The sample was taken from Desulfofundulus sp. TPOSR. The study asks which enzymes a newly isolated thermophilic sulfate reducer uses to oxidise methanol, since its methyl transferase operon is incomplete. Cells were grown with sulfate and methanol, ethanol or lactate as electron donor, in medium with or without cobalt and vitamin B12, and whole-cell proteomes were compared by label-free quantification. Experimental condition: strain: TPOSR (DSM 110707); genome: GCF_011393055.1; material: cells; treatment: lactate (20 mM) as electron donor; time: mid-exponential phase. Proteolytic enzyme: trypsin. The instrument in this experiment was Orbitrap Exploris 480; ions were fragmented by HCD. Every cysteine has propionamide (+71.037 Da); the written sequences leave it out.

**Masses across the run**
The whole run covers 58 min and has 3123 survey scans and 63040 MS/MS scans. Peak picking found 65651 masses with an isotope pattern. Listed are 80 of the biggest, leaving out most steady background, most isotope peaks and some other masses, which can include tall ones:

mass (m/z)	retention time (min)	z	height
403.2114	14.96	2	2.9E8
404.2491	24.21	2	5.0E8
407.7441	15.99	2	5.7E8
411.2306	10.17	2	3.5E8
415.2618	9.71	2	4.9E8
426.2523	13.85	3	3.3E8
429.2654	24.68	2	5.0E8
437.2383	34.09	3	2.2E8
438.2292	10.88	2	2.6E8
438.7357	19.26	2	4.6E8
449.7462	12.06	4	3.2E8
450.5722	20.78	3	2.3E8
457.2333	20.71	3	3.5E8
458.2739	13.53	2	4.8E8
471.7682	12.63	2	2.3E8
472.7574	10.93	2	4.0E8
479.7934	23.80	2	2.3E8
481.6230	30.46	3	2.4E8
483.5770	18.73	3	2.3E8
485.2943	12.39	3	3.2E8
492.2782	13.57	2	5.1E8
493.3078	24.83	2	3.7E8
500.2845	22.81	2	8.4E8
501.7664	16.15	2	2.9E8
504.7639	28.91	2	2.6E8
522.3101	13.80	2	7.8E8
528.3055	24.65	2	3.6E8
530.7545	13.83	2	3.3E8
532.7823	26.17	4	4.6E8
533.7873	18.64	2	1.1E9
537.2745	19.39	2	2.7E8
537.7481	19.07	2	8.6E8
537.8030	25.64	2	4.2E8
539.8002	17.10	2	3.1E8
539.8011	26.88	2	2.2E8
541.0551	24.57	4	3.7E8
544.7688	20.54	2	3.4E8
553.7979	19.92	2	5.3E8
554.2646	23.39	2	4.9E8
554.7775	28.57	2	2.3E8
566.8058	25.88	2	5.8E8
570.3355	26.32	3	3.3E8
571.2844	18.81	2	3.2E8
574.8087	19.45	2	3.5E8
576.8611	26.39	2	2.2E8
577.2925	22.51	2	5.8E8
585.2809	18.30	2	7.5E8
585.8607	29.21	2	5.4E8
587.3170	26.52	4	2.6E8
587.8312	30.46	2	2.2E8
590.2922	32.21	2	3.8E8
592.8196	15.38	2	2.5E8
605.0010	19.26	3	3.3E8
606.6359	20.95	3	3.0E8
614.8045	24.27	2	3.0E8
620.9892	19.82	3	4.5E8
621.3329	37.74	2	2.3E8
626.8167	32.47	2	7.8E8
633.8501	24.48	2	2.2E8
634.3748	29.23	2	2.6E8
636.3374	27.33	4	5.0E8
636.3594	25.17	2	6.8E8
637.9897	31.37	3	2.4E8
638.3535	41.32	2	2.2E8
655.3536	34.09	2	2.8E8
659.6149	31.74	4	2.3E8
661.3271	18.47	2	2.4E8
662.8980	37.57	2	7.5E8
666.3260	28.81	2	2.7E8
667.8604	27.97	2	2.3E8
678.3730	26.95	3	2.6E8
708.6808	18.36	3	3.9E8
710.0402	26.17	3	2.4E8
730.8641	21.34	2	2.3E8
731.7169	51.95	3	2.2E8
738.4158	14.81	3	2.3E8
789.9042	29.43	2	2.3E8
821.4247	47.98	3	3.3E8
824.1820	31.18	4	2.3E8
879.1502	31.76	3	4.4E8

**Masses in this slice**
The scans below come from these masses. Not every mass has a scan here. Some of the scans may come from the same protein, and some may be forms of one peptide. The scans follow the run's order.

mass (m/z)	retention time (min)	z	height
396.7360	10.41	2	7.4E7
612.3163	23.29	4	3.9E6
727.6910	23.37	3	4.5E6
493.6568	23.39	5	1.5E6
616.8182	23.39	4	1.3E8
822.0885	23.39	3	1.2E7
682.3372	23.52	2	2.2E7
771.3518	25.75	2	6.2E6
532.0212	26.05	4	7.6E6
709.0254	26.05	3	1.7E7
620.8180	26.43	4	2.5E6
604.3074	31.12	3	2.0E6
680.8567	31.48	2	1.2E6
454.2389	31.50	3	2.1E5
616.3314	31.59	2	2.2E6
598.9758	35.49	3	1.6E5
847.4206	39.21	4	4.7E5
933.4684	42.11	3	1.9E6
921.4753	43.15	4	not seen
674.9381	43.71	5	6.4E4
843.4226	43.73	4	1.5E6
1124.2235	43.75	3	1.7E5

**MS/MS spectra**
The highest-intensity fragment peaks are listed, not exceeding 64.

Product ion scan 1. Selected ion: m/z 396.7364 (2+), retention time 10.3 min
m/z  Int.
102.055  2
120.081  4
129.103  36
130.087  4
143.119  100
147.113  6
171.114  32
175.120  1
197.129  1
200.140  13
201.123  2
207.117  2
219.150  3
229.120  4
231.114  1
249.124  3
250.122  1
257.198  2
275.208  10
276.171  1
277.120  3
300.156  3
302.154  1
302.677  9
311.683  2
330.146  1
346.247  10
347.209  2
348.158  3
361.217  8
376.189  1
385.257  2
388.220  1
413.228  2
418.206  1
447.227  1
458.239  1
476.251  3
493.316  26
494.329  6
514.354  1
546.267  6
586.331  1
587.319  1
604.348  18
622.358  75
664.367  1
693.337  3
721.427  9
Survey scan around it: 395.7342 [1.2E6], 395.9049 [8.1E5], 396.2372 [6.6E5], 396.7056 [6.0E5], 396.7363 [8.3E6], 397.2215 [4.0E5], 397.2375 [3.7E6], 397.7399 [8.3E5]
Top hit: AVEFAKK
Certainty: 0.99
Lower-ranked matches: none
Protein: Homocitrate synthase NifV (SAMN02745219_02409, A0A1M6IT90, Desulfofundulus thermosubterraneus)
Identified fragments: imm E at 102.055; imm F at 120.081; y1-H2O at 129.103; y1-NH3 at 130.087; a2 at 143.119; y1 at 147.113; b2 at 171.114; int(AK) at 200.140; int(VE-CO) at 201.123; int(VE) at 229.120; int(EF-CO) at 249.124; y2-H2O at 257.198; y2 at 275.208; int(EF) at 277.120; b3 at 300.156; y5-H2O²⁺ at 302.677; y5²⁺ at 311.683; int(EFA-H2O) at 330.146; y3 at 346.247; int(FAK) at 347.209; int(EFA) at 348.158; y6²⁺ at 361.217; int(VEF) at 376.189; parent-NH3²⁺ at 388.220; b4 at 447.227; int(EFAK) at 476.251; y4 at 493.316; y5-H2O at 604.348; y5 at 622.358; y6 at 721.427

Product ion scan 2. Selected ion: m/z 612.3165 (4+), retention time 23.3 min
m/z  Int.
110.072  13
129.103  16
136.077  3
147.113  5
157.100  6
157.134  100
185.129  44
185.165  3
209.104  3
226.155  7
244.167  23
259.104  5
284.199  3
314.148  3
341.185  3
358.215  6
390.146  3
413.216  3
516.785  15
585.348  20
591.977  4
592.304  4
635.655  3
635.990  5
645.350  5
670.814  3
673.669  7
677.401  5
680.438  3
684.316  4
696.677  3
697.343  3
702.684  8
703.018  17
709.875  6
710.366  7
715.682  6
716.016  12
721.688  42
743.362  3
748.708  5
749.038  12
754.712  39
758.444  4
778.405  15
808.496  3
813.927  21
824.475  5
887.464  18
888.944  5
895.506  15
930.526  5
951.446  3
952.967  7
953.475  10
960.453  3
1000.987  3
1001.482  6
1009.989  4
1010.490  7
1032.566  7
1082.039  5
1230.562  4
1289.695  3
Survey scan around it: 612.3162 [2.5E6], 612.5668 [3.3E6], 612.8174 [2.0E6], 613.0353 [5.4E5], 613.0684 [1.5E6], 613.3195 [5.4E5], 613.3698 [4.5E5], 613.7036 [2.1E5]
Top hit: AIVGSNMFAHESGIHAD(-h2o)GALKNPK
Certainty: 0.85
Lower-ranked matches: none
Protein: Homocitrate synthase NifV (SAMN02745219_02409, A0A1M6IT90, Desulfofundulus thermosubterraneus)
Identified fragments: imm H at 110.072; y1-H2O at 129.103; y1 at 147.113; int(VG) at 157.100; a2 at 157.134; b2 at 185.129; int(AH) at 209.104; y2-H2O at 226.155; y2 at 244.167; int(GSN) at 259.104; b3 at 284.199; y3-NH3 at 341.185; y3 at 358.215; int(GSNM) at 390.146; y10²⁺ at 516.785; y17³⁺ at 591.977; y18³⁺ at 635.655; y18³⁺ 13C at 635.990; y13²⁺ at 645.350; y19³⁺ at 673.669; y20³⁺ at 702.684; y20³⁺ 13C at 703.018; y14²⁺ at 709.875; y21³⁺ at 721.688; y22³⁺ at 754.712; y15²⁺ at 778.405; y16²⁺ at 813.927; y8 at 824.475; y17²⁺ at 887.464; y9 at 895.506; y18²⁺ at 952.967; y18²⁺ 13C at 953.475; y19-H2O²⁺ at 1000.987; y19-NH3²⁺ at 1001.482; y19²⁺ at 1009.989; b10-H2O at 1010.490; y10 at 1032.566; y21²⁺ at 1082.039; y13 at 1289.695

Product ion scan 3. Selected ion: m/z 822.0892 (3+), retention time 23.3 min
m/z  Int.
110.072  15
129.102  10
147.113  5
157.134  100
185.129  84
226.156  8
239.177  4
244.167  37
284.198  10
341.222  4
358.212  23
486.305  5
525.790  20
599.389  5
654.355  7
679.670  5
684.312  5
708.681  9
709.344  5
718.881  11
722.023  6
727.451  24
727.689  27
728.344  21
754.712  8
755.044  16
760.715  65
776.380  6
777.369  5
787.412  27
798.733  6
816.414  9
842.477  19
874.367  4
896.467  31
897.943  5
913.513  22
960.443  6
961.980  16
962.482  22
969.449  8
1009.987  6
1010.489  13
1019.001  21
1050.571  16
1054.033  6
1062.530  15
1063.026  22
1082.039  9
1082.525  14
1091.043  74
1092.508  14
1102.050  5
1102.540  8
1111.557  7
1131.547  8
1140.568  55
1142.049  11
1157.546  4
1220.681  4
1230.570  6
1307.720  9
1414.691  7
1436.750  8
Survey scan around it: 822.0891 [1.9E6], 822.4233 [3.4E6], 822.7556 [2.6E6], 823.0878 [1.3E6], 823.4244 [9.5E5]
Relative to scan 2, the neutral mass is about 18.01 Da heavier. The peaks in common include scan 2's b2, b3, y1, y2 and y3. Moved by the same mass, divided by the ion's charge: that scan's y8 to 842.477, y9 to 913.513, y10 to 1050.571, y10²⁺ to 525.790, y13 to 1307.720.
Top hit: AIVGSNMFAHESGIHADGALKNPK
Certainty: 0.99
Lower-ranked matches: none
Protein: Homocitrate synthase NifV (SAMN02745219_02409, A0A1M6IT90, Desulfofundulus thermosubterraneus)
Identified fragments: imm H at 110.072; y1-H2O at 129.102; y1 at 147.113; a2 at 157.134; b2 at 185.129; y2-H2O at 226.156; y2 at 244.167; b3 at 284.198; b4 at 341.222; y3 at 358.212; y4 at 486.305; y10²⁺ at 525.790; y5 at 599.389; y13²⁺ at 654.355; y14²⁺ at 718.881; y7 at 727.451; y21³⁺ at 727.689; y22³⁺ at 760.715; b15²⁺ at 776.380; y15²⁺ at 787.412; parent-NH3³⁺ at 816.414; y8 at 842.477; y17²⁺ at 896.467; y9 at 913.513; y18²⁺ at 961.980; y18²⁺ 13C at 962.482; y19-H2O²⁺ at 1009.987; b10-H2O at 1010.489; y19²⁺ at 1019.001; y10 at 1050.571; b21²⁺ at 1054.033; y20²⁺ at 1062.530; y20²⁺ 13C at 1063.026; y21-H2O²⁺ at 1082.039; y21-NH3²⁺ at 1082.525; y21²⁺ at 1091.043; b22-H2O²⁺ at 1102.050; b22-NH3²⁺ at 1102.540; y22-H2O²⁺ at 1131.547; y22²⁺ at 1140.568; b11 at 1157.546; y12 at 1220.681; y13 at 1307.720; b14 at 1414.691; y14 at 1436.750

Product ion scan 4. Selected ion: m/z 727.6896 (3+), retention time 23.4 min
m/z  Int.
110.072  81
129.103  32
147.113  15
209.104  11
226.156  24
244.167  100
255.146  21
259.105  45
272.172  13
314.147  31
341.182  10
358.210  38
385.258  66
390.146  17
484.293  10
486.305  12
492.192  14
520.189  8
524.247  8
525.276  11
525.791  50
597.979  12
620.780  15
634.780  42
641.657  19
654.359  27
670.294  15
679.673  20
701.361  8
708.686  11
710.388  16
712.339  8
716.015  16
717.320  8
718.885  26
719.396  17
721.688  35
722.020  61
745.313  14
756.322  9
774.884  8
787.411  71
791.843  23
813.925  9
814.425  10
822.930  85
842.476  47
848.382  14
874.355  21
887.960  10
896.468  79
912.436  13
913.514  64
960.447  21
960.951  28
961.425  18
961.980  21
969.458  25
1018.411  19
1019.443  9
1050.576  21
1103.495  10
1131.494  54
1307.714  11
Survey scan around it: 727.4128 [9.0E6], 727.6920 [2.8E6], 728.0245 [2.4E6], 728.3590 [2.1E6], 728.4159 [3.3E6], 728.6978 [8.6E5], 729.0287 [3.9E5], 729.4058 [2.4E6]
Against scan 3, the neutral mass is about 283.20 Da lighter. The two peak together, so the shorter may have broken off the longer in the ion source. Recurring here: scan 3's y10, y10²⁺, y13, y13²⁺, y14²⁺, y15²⁺, y17²⁺ and y18²⁺. Moved by the same mass, divided by the ion's charge: that scan's b11 to 874.355 (b8 here), b14 to 1131.494 (b11 here), b15²⁺ to 634.780 (b12²⁺ here), b21²⁺ to 912.436 (b18²⁺ here).
Top hit: GSNMFAHESGIHADGALKNPK
Certainty: 0.99
Lower-ranked matches: none
Protein: Homocitrate synthase NifV (SAMN02745219_02409, A0A1M6IT90, Desulfofundulus thermosubterraneus)
Identified fragments: imm H at 110.072; y1-H2O at 129.103; y1 at 147.113; int(AH) at 209.104; y2-H2O at 226.156; y2 at 244.167; b3 at 259.105; y3-NH3 at 341.182; y3 at 358.210; b4 at 390.146; y4 at 486.305; b5-NH3 at 520.189; y10²⁺ at 525.791; b12²⁺ at 634.780; y18³⁺ at 641.657; y13²⁺ at 654.359; b13²⁺ at 670.294; y19³⁺ at 679.673; y20³⁺ at 708.686; a7 at 717.320; y14²⁺ at 718.885; parent-H2O³⁺ at 721.688; parent-NH3³⁺ at 722.020; b7 at 745.313; b15²⁺ at 756.322; y15²⁺ at 787.411; b16²⁺ at 791.843; y16-H2O²⁺ at 813.925; y16-H2O²⁺ 13C at 814.425; y16²⁺ at 822.930; y8 at 842.476; b17²⁺ at 848.382; b8 at 874.355; y17-NH3²⁺ at 887.960; y17²⁺ at 896.468; b18²⁺ at 912.436; y9 at 913.514; b19-H2O²⁺ at 960.447; b19-H2O²⁺ 13C at 960.951; y18²⁺ at 961.980; b19²⁺ at 969.458; b10 at 1018.411; y10 at 1050.576; a11 at 1103.495; b11 at 1131.494; y13 at 1307.714

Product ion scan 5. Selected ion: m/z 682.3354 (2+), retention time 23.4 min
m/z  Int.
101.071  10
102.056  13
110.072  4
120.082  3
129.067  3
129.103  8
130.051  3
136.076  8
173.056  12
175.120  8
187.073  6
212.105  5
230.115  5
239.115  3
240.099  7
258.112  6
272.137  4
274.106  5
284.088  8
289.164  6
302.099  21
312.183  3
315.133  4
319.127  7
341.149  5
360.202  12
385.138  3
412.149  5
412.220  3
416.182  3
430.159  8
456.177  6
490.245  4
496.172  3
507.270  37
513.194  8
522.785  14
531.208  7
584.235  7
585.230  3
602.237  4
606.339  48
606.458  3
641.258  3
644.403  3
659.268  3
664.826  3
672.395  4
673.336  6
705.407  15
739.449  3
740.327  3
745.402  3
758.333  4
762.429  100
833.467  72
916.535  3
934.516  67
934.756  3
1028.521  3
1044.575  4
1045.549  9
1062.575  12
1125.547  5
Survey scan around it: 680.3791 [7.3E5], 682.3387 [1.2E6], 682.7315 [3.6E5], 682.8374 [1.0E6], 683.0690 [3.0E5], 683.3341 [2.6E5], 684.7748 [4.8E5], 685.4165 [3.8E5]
Top hit: DGEQTAGVVFANR
Certainty: 0.99
Lower-ranked matches: none
Protein: Homocitrate synthase NifV (SAMN02745219_02409, A0A1M6IT90, Desulfofundulus thermosubterraneus)
Identified fragments: imm Q at 101.071; imm E at 102.056; imm F at 120.082; int(AG) at 129.067; b2 at 173.056; y1 at 175.120; int(GE) at 187.073; int(QT-H2O) at 212.105; int(QT) at 230.115; int(EQ-H2O) at 240.099; int(EQ) at 258.112; y2-NH3 at 272.137; a3 at 274.106; b3-H2O at 284.088; y2 at 289.164; b3 at 302.099; int(GEQ) at 315.133; y3 at 360.202; b4-H2O at 412.149; int(GEQT) at 416.182; b4 at 430.159; y4-NH3 at 490.245; y4 at 507.270; b5-H2O at 513.194; y10-H2O²⁺ at 522.785; b5 at 531.208; b6-H2O at 584.235; y5 at 606.339; b7-H2O at 641.258; b7 at 659.268; parent-H2O²⁺ at 673.336; y6 at 705.407; b8-H2O at 740.327; y7-NH3 at 745.402; b8 at 758.333; y7 at 762.429; y8 at 833.467; y9 at 934.516; y10-NH3 at 1045.549; y10 at 1062.575

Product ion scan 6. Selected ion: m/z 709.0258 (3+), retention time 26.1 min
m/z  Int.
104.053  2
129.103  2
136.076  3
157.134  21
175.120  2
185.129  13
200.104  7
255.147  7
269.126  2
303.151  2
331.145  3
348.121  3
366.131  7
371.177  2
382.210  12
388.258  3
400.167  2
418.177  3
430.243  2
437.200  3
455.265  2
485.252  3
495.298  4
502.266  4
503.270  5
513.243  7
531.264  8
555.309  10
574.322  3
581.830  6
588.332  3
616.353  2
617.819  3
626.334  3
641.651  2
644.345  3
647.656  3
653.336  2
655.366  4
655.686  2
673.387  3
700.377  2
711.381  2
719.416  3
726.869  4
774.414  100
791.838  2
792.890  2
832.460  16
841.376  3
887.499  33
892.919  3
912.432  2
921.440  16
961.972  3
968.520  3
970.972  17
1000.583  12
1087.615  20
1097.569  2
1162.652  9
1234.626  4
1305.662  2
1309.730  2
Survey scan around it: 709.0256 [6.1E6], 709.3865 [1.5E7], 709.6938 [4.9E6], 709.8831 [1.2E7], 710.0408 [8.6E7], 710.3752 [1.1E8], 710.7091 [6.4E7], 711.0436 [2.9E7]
Compared with scan 3, the neutral mass is about 339.19 Da lighter. The peaks in common include scan 3's b2. Shifted by that mass: that scan's y7 to 388.258 (y4 here), y9 to 574.322 (y6 here), y10 to 711.381 (y7 here), y13 to 968.520 (y10 here), y14 to 1097.569 (y11 here).
Top hit: AIVGSNMFAHESGIHADGALK
Certainty: 0.99
Lower-ranked matches: none
Protein: Homocitrate synthase NifV (SAMN02745219_02409, A0A1M6IT90, Desulfofundulus thermosubterraneus)
Identified fragments: imm M at 104.053; y1-H2O at 129.103; a2 at 157.134; b2 at 185.129; y4 at 388.258; y6 at 574.322; y12²⁺ at 617.819; y13²⁺ at 653.336; y7 at 711.381; y14²⁺ at 726.869; y17²⁺ at 892.919; y18-H2O²⁺ at 912.432; y18²⁺ at 921.440; y19-H2O²⁺ at 961.972; y10 at 968.520; y19²⁺ at 970.972; y11 at 1097.569; y12 at 1234.626; y13 at 1305.662
Probably co-isolated: AAGMSIIPTTTGAAR/2 at m/z 709.38, with y1 at 175.120; b3 at 200.104; b4 at 331.145; b5 at 418.177; b6 at 531.264; b7 at 644.345; y8 at 774.414; y9 at 887.499; y10 at 1000.583; y11 at 1087.615

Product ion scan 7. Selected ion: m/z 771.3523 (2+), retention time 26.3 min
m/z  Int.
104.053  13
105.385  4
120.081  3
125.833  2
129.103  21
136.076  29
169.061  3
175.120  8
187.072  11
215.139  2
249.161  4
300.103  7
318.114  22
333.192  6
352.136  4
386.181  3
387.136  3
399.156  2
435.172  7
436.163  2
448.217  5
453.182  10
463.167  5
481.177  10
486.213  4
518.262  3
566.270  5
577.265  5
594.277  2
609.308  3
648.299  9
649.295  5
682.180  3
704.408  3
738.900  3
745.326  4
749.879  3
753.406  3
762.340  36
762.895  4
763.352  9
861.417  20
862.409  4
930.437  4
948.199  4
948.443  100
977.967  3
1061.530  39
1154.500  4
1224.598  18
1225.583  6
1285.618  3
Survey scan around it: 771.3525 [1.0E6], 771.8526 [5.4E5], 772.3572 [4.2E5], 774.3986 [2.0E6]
Top hit: EGMYISVNAEDASR
Certainty: 0.99
Lower-ranked matches: none
Protein: Homocitrate synthase NifV (SAMN02745219_02409, A0A1M6IT90, Desulfofundulus thermosubterraneus)
Identified fragments: imm M at 104.053; imm Y at 136.076; b2-H2O at 169.061; y1 at 175.120; b2 at 187.072; b3-H2O at 300.103; b3 at 318.114; y3 at 333.192; int(GMY) at 352.136; y4 at 448.217; a4 at 453.182; b4-H2O at 463.167; b4 at 481.177; y5 at 577.265; y6 at 648.299; y7-NH3 at 745.326; y7 at 762.340; y8 at 861.417; y9-H2O at 930.437; y9 at 948.443; y10 at 1061.530; y11 at 1224.598

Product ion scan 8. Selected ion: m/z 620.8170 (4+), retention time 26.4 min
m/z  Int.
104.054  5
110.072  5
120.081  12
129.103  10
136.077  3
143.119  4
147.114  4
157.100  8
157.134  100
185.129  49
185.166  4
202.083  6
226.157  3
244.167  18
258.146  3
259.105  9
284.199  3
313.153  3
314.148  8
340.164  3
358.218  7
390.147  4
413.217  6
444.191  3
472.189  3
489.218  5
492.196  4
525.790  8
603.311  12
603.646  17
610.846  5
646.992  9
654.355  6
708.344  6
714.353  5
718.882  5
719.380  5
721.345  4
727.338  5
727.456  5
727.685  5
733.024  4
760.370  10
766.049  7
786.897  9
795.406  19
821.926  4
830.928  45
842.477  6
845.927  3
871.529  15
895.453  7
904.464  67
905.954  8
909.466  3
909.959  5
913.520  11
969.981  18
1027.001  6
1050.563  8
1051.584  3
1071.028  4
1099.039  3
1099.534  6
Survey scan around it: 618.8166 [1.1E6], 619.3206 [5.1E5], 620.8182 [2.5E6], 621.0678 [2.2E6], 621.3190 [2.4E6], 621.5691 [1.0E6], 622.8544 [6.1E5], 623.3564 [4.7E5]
Compared with scan 3, this peptide measures about 15.99 Da heavier. Recurring here: that scan's y2, y7, y8, y9, y10, y10²⁺, y13²⁺ and y14²⁺. Moved by the same mass, divided by the ion's charge: that scan's y15²⁺ to 795.406, y17²⁺ to 904.464, y18²⁺ to 969.981, y19²⁺ to 1027.001, y21²⁺ to 1099.039.
Top hit: AIVGSNMFAH(ox)ESGIHADGALKNPK
Certainty: 0.85
Lower-ranked matches: AIVGSNM(ox)FAHESGIHADGALKNPK (confidence 0.15)
Same sequence; the site is what is uncertain.
Protein: Homocitrate synthase NifV (SAMN02745219_02409, A0A1M6IT90, Desulfofundulus thermosubterraneus)
Identified fragments (first sequence): imm M at 104.054; imm H at 110.072; imm F at 120.081; y1-H2O at 129.103; y1 at 147.114; int(VG) at 157.100; a2 at 157.134; b2 at 185.129; int(SN) at 202.083; y2-H2O at 226.157; y2 at 244.167; int(SGI) at 258.146; int(GSN) at 259.105; b3 at 284.199; int(GSNM) at 390.147; y10²⁺ at 525.790; y17³⁺ at 603.311; y17³⁺ 13C at 603.646; y12²⁺ at 610.846; y18³⁺ at 646.992; y13²⁺ at 654.355; b21³⁺ at 708.344; y14²⁺ at 718.882; y14²⁺ 13C at 719.380; y7 at 727.456; y21³⁺ at 733.024; y22³⁺ at 766.049; y15-NH3²⁺ at 786.897; y15²⁺ at 795.406; y16-H2O²⁺ at 821.926; y16²⁺ at 830.928; y8 at 842.477; y17-H2O²⁺ at 895.453; y17²⁺ at 904.464; y9 at 913.520; y18²⁺ at 969.981; y19²⁺ at 1027.001; y10 at 1050.563; y21²⁺ at 1099.039; y21²⁺ 13C at 1099.534

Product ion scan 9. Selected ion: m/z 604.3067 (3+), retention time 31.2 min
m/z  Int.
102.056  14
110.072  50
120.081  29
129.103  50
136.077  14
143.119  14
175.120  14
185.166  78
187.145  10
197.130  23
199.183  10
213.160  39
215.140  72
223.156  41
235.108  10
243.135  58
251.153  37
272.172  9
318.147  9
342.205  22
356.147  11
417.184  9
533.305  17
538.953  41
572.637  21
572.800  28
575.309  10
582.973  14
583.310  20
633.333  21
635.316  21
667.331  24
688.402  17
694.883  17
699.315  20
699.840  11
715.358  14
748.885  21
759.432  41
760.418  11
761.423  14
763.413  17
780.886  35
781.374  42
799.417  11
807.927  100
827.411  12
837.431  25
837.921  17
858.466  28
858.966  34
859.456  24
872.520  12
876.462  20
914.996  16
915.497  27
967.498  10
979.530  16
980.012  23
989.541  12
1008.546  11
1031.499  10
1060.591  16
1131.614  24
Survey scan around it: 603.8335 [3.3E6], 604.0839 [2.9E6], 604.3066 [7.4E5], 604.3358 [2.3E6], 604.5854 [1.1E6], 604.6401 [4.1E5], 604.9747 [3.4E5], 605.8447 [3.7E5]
Top hit: HLMGIDLGFKTEM(ox)FR
Certainty: 0.99
Lower-ranked matches: none
Protein: Homocitrate synthase NifV (SAMN02745219_02409, A0A1M6IT90, Desulfofundulus thermosubterraneus)
Identified fragments: imm E at 102.056; imm H at 110.072; imm F at 120.081; y1 at 175.120; a2 at 223.156; b2 at 251.153; int(MGID) at 417.184; y9²⁺ at 572.800; parent-CH4SO³⁺ at 582.973; parent-CH4SO³⁺ 13C at 583.310; y5-CH4SO at 635.316; b6 at 667.331; y5 at 699.315; y12²⁺ at 715.358; y13-CH4SO²⁺ at 748.885; y6-CH4SO at 763.413; y13²⁺ at 780.886; y6 at 827.411; b8 at 837.431; y8-CH4SO at 967.498; y8 at 1031.499
Probably co-isolated: VLEIELTPEEKAALDKSANSVR/4 at m/z 603.84, with b2 at 213.160; b3 at 342.205; y6 at 633.333; y8 at 876.462; y9 at 989.541; y11 at 1131.614

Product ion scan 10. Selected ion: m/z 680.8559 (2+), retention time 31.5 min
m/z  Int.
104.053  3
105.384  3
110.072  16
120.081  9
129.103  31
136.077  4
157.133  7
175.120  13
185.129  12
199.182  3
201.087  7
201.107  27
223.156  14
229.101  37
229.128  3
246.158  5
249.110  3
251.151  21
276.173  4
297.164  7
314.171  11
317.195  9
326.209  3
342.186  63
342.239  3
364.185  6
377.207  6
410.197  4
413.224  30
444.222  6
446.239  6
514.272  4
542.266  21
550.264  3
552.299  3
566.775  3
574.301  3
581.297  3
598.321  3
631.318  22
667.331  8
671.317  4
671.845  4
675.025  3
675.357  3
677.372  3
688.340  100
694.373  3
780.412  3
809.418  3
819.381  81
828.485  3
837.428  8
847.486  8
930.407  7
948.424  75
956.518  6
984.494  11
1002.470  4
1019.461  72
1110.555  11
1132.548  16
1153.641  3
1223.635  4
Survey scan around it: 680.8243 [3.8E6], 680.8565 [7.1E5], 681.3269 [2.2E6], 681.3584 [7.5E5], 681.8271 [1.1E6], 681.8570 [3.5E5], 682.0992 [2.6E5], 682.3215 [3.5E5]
Relative to scan 9, the neutral mass is about 450.20 Da lighter. Shared peaks include that scan's b2, b6 and b8. Shifted by that mass: that scan's y5 to 249.110 (y2 here), y6 to 377.207 (y3 here), y8 to 581.297 (y5 here).
Top hit: HLMGIDLGFKTE
Certainty: 0.90
Lower-ranked matches: none
Protein: Homocitrate synthase NifV (SAMN02745219_02409, A0A1M6IT90, Desulfofundulus thermosubterraneus)
Identified fragments: imm M at 104.053; imm H at 110.072; imm F at 120.081; a2 at 223.156; y2 at 249.110; b2 at 251.151; b3-H2O at 364.185; y3 at 377.207; b5 at 552.299; y5 at 581.297; b11-H2O²⁺ at 598.321; b6 at 667.331; parent-H2O²⁺ at 671.845; y6 at 694.373; b7 at 780.412; y7 at 809.418; b8 at 837.428; b9 at 984.494; y10 at 1110.555; y11 at 1223.635

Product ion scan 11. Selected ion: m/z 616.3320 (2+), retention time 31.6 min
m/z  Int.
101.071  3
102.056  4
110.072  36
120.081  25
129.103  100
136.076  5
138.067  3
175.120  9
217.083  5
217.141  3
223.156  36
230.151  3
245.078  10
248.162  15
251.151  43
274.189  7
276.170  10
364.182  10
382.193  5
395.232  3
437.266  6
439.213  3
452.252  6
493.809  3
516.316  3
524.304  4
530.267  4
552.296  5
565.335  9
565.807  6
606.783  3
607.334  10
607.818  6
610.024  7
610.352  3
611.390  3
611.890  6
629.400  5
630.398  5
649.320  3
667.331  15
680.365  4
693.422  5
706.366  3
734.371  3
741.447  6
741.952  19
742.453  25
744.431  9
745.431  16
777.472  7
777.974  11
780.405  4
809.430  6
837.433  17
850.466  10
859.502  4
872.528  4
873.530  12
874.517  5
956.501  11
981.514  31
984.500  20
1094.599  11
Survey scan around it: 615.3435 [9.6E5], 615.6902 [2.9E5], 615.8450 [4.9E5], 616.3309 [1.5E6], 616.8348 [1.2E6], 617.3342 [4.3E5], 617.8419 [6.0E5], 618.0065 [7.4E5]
Relative to scan 10, this peptide measures about 129.05 Da lighter. The peaks in common include scan 10's b2, b5, b6, b7, b8 and b9. Shifted by that mass: that scan's y3 to 248.162 (y2 here), y5 to 452.252 (y4 here), y6 to 565.335 (y5 here), y7 to 680.365 (y6 here), y10 to 981.514 (y9 here).
Top hit: HLMGIDLGFKT
Certainty: 0.99
Lower-ranked matches: none
Protein: Homocitrate synthase NifV (SAMN02745219_02409, A0A1M6IT90, Desulfofundulus thermosubterraneus)
Identified fragments: y1-H2O at 102.056; imm H at 110.072; imm F at 120.081; a2 at 223.156; y2-H2O at 230.151; y2 at 248.162; b2 at 251.151; int(FK) at 276.170; b3-H2O at 364.182; b3 at 382.193; y3 at 395.232; b4 at 439.213; y4 at 452.252; a5 at 524.304; b5 at 552.296; y5 at 565.335; parent-H2O²⁺ at 607.334; parent-NH3²⁺ at 607.818; b6-H2O at 649.320; b6 at 667.331; y6 at 680.365; b7 at 780.405; b8 at 837.433; y8 at 850.466; a9 at 956.501; y9 at 981.514; b9 at 984.500; y10 at 1094.599

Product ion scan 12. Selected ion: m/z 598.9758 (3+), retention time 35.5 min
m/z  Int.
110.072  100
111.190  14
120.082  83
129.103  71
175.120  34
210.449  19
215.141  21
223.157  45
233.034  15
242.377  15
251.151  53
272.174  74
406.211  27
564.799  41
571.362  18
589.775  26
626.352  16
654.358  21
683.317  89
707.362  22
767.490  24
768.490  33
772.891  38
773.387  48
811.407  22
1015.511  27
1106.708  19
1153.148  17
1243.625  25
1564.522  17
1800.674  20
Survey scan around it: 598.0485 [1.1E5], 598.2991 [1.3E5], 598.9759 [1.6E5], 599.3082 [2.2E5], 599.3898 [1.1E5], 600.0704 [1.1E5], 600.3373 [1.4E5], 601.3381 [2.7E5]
Compared with scan 9, the neutral mass is about 15.99 Da lighter. The peaks in common include that scan's b2 and y1. Moved by the same mass, divided by the ion's charge: scan 9's y5 to 683.317, y6 to 811.407, y8 to 1015.511, y9²⁺ to 564.799, y12²⁺ to 707.362.
Top hit: HLMGIDLGFKTEMFR
Certainty: 0.99
Lower-ranked matches: none
Protein: Homocitrate synthase NifV (SAMN02745219_02409, A0A1M6IT90, Desulfofundulus thermosubterraneus)
Identified fragments: imm H at 110.072; imm F at 120.082; y1 at 175.120; a2 at 223.157; b2 at 251.151; y6²⁺ at 406.211; y9²⁺ at 564.799; y5 at 683.317; y12²⁺ at 707.362; y13²⁺ at 772.891; y13²⁺ 13C at 773.387; y6 at 811.407; y8 at 1015.511; y10 at 1243.625

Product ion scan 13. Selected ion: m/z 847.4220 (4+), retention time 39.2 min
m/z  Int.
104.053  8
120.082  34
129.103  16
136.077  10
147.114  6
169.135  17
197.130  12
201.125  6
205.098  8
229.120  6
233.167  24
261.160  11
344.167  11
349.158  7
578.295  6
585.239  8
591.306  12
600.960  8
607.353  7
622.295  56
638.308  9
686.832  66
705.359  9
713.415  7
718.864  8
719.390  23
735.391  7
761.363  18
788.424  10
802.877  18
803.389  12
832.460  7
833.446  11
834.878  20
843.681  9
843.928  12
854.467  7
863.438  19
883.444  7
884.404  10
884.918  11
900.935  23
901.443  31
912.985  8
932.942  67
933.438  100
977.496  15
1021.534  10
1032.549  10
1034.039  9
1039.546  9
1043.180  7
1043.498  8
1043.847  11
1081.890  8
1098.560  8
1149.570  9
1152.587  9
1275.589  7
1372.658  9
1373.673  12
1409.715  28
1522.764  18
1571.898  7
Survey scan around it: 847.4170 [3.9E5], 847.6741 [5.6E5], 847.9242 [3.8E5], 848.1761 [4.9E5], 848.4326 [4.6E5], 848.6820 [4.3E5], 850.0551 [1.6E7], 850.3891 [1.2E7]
Top hit: FLDEIGVHQIEAGIPVM(ox)GGDEMEAIKEICR
Certainty: 0.80
Lower-ranked matches: FLDEIGVHQIEAGIPVMGGDEM(ox)EAIKEICR (confidence 0.05)
Same sequence; the site is what is uncertain.
Protein: Homocitrate synthase NifV (SAMN02745219_02409, A0A1M6IT90, Desulfofundulus thermosubterraneus)
Identified fragments (first sequence): imm M at 104.053; imm F at 120.082; a2 at 233.167; b2 at 261.160; int(PVM(ox)) at 344.167; y16³⁺ at 622.295; y10-NH3²⁺ at 638.308; b13²⁺ at 705.359; y5 at 719.390; y13²⁺ at 761.363; y14-CH4SO²⁺ at 802.877; y6 at 832.460; y14²⁺ at 834.878; y15²⁺ at 884.404; y16-CH4SO²⁺ at 900.935; y16-CH4SO²⁺ 13C at 901.443; y16²⁺ at 932.942; y16²⁺ 13C at 933.438; y8 at 1032.549; b10 at 1152.587; y10-NH3 at 1275.589; b13 at 1409.715; b14 at 1522.764

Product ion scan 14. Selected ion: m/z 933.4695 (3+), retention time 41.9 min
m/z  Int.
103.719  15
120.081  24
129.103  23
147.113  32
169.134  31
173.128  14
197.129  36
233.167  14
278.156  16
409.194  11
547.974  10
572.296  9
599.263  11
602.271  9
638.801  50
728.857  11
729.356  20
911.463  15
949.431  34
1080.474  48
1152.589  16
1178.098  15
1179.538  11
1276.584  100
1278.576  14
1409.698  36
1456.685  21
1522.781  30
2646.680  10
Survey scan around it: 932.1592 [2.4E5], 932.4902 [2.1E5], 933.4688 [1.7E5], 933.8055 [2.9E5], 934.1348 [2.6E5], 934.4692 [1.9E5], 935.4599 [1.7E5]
Top hit: FLDEIGVHQIEAGIPVMGGDEMEAIK
Certainty: 0.90
Lower-ranked matches: none
Protein: Homocitrate synthase NifV (SAMN02745219_02409, A0A1M6IT90, Desulfofundulus thermosubterraneus)
Identified fragments: imm F at 120.081; y1-H2O at 129.103; y1 at 147.113; int(PV-CO) at 169.134; int(PV) at 197.129; a2 at 233.167; y7-H2O²⁺ at 409.194; y12²⁺ at 638.801; b8 at 911.463; y9 at 949.431; y10 at 1080.474; b10 at 1152.589; y11 at 1179.538; y12 at 1276.584; b13 at 1409.698; b14 at 1522.781

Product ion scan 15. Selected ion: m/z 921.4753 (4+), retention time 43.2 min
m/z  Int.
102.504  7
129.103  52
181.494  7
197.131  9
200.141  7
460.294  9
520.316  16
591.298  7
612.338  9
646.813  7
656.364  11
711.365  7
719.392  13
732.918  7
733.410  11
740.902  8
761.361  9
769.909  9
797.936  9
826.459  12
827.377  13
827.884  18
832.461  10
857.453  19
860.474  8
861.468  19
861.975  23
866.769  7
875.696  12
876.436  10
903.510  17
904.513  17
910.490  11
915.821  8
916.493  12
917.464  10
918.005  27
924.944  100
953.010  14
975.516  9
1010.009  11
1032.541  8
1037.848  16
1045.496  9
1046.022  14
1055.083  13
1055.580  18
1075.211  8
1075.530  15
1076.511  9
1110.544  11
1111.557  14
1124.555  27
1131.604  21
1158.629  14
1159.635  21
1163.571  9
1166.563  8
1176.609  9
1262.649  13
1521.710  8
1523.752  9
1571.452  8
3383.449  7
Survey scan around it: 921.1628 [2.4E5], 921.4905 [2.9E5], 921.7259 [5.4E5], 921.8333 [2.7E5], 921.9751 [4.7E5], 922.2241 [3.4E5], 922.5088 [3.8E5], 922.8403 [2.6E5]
Top hit: IAKFLDEIGVHQIEAGIPVMGGDEMEAIKEICR
Certainty: 0.99
Lower-ranked matches: none
Protein: Homocitrate synthase NifV (SAMN02745219_02409, A0A1M6IT90, Desulfofundulus thermosubterraneus)
Identified fragments: b4 at 460.294; y4 at 591.298; b11²⁺ at 612.338; y10²⁺ at 646.813; y5 at 719.392; b13²⁺ at 732.918; y13²⁺ at 761.361; y6 at 832.461; b16²⁺ at 861.468; b16²⁺ 13C at 861.975; y7 at 903.510; y7 13C at 904.513; b17²⁺ at 918.005; y16²⁺ at 924.944; y18²⁺ at 1010.009; y8 at 1032.541; y19²⁺ at 1045.496; y29³⁺ at 1075.211; y9 at 1163.571; y21²⁺ at 1166.563; y13 at 1521.710

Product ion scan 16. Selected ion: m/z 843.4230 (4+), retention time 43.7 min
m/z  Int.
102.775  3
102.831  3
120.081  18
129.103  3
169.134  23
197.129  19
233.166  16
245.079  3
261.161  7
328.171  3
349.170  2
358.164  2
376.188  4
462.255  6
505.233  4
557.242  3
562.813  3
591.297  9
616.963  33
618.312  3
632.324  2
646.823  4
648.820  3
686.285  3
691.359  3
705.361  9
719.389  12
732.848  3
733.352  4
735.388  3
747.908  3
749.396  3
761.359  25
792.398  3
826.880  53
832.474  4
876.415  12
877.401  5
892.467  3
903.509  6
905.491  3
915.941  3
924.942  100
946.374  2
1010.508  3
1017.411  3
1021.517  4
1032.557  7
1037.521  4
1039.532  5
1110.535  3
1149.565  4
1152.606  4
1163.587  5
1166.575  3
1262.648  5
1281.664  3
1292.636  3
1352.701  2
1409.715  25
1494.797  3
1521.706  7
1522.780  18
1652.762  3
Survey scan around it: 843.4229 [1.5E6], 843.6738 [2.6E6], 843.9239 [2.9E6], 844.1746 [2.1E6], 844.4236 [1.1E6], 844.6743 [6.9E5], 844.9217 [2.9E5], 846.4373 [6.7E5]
Relative to scan 15, this peptide measures about 312.21 Da lighter. Recurring here: that scan's y7, y8, y9, y10²⁺, y13, y13²⁺, y16²⁺ and y21²⁺. Moved by the same mass, divided by the ion's charge: that scan's b16²⁺ to 705.361 (b13²⁺ here).
Top hit: FLDEIGVHQIEAGIPVMGGDEMEAIKEICR
Certainty: 0.99
Lower-ranked matches: none
Protein: Homocitrate synthase NifV (SAMN02745219_02409, A0A1M6IT90, Desulfofundulus thermosubterraneus)
Identified fragments: imm F at 120.081; int(PV-CO) at 169.134; int(PV) at 197.129; a2 at 233.166; int(DE) at 245.079; b2 at 261.161; int(PVM) at 328.171; y2 at 349.170; int(LDE) at 358.164; b3 at 376.188; y3 at 462.255; b4 at 505.233; int(PVMGGD) at 557.242; y4 at 591.297; y16³⁺ at 616.963; b5 at 618.312; b11-H2O²⁺ at 632.324; y10²⁺ at 646.823; b13²⁺ at 705.361; y5 at 719.389; y12²⁺ at 732.848; y12²⁺ 13C at 733.352; y13²⁺ at 761.359; y14²⁺ at 826.880; y6 at 832.474; y15²⁺ at 876.415; y7 at 903.509; y16-H2O²⁺ at 915.941; y16²⁺ at 924.942; b9-H2O at 1021.517; y8 at 1032.557; y28³⁺ at 1037.521; b9 at 1039.532; b10 at 1152.606; y9 at 1163.587; y21²⁺ at 1166.575; b11 at 1281.664; y10 at 1292.636; b12 at 1352.701; b13 at 1409.715; a14 at 1494.797; y13 at 1521.706; b14 at 1522.780; y14 at 1652.762

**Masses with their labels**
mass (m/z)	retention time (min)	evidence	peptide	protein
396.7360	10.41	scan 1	AVEFAKK	Homocitrate synthase NifV (A0A1M6IT90)
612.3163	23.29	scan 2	AIVGSNMFAHESGIHAD(-h2o)GALKNPK	Homocitrate synthase NifV (A0A1M6IT90)
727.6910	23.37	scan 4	GSNMFAHESGIHADGALKNPK	Homocitrate synthase NifV (A0A1M6IT90)
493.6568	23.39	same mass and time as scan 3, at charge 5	AIVGSNMFAHESGIHADGALKNPK	Homocitrate synthase NifV (A0A1M6IT90)
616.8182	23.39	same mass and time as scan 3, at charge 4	AIVGSNMFAHESGIHADGALKNPK	Homocitrate synthase NifV (A0A1M6IT90)
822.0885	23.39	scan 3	AIVGSNMFAHESGIHADGALKNPK	Homocitrate synthase NifV (A0A1M6IT90)
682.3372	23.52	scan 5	DGEQTAGVVFANR	Homocitrate synthase NifV (A0A1M6IT90)
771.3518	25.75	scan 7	EGMYISVNAEDASR	Homocitrate synthase NifV (A0A1M6IT90)
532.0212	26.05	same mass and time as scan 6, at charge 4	AIVGSNMFAHESGIHADGALK	Homocitrate synthase NifV (A0A1M6IT90)
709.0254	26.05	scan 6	AIVGSNMFAHESGIHADGALK	Homocitrate synthase NifV (A0A1M6IT90)
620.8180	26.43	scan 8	AIVGSNMFAH(ox)ESGIHADGALKNPK (site uncertain)	Homocitrate synthase NifV (A0A1M6IT90)
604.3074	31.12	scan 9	HLMGIDLGFKTEM(ox)FR	Homocitrate synthase NifV (A0A1M6IT90)
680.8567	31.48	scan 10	HLMGIDLGFKTE	Homocitrate synthase NifV (A0A1M6IT90)
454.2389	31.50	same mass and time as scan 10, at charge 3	HLMGIDLGFKTE	Homocitrate synthase NifV (A0A1M6IT90)
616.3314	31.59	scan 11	HLMGIDLGFKT	Homocitrate synthase NifV (A0A1M6IT90)
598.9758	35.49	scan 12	HLMGIDLGFKTEMFR	Homocitrate synthase NifV (A0A1M6IT90)
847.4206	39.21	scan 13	FLDEIGVHQIEAGIPVM(ox)GGDEMEAIKEICR (site uncertain)	Homocitrate synthase NifV (A0A1M6IT90)
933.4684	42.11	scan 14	FLDEIGVHQIEAGIPVMGGDEMEAIK	Homocitrate synthase NifV (A0A1M6IT90)
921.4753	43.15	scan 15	IAKFLDEIGVHQIEAGIPVMGGDEMEAIKEICR	Homocitrate synthase NifV (A0A1M6IT90)
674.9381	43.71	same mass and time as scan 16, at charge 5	FLDEIGVHQIEAGIPVMGGDEMEAIKEICR	Homocitrate synthase NifV (A0A1M6IT90)
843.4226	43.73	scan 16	FLDEIGVHQIEAGIPVMGGDEMEAIKEICR	Homocitrate synthase NifV (A0A1M6IT90)
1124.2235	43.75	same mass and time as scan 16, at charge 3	FLDEIGVHQIEAGIPVMGGDEMEAIKEICR	Homocitrate synthase NifV (A0A1M6IT90)

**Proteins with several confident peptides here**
- Scans 1, 2, 3, 4, 5, 6, 7, 8, 9, 10, 11, 12, 13, 14, 15 and 16: 12 peptides of Homocitrate synthase NifV (SAMN02745219_02409, A0A1M6IT90, Desulfofundulus thermosubterraneus). These scans cover residues 27-39, 44-76, 134-154, 255-269 and 288-311 of its 388 residues.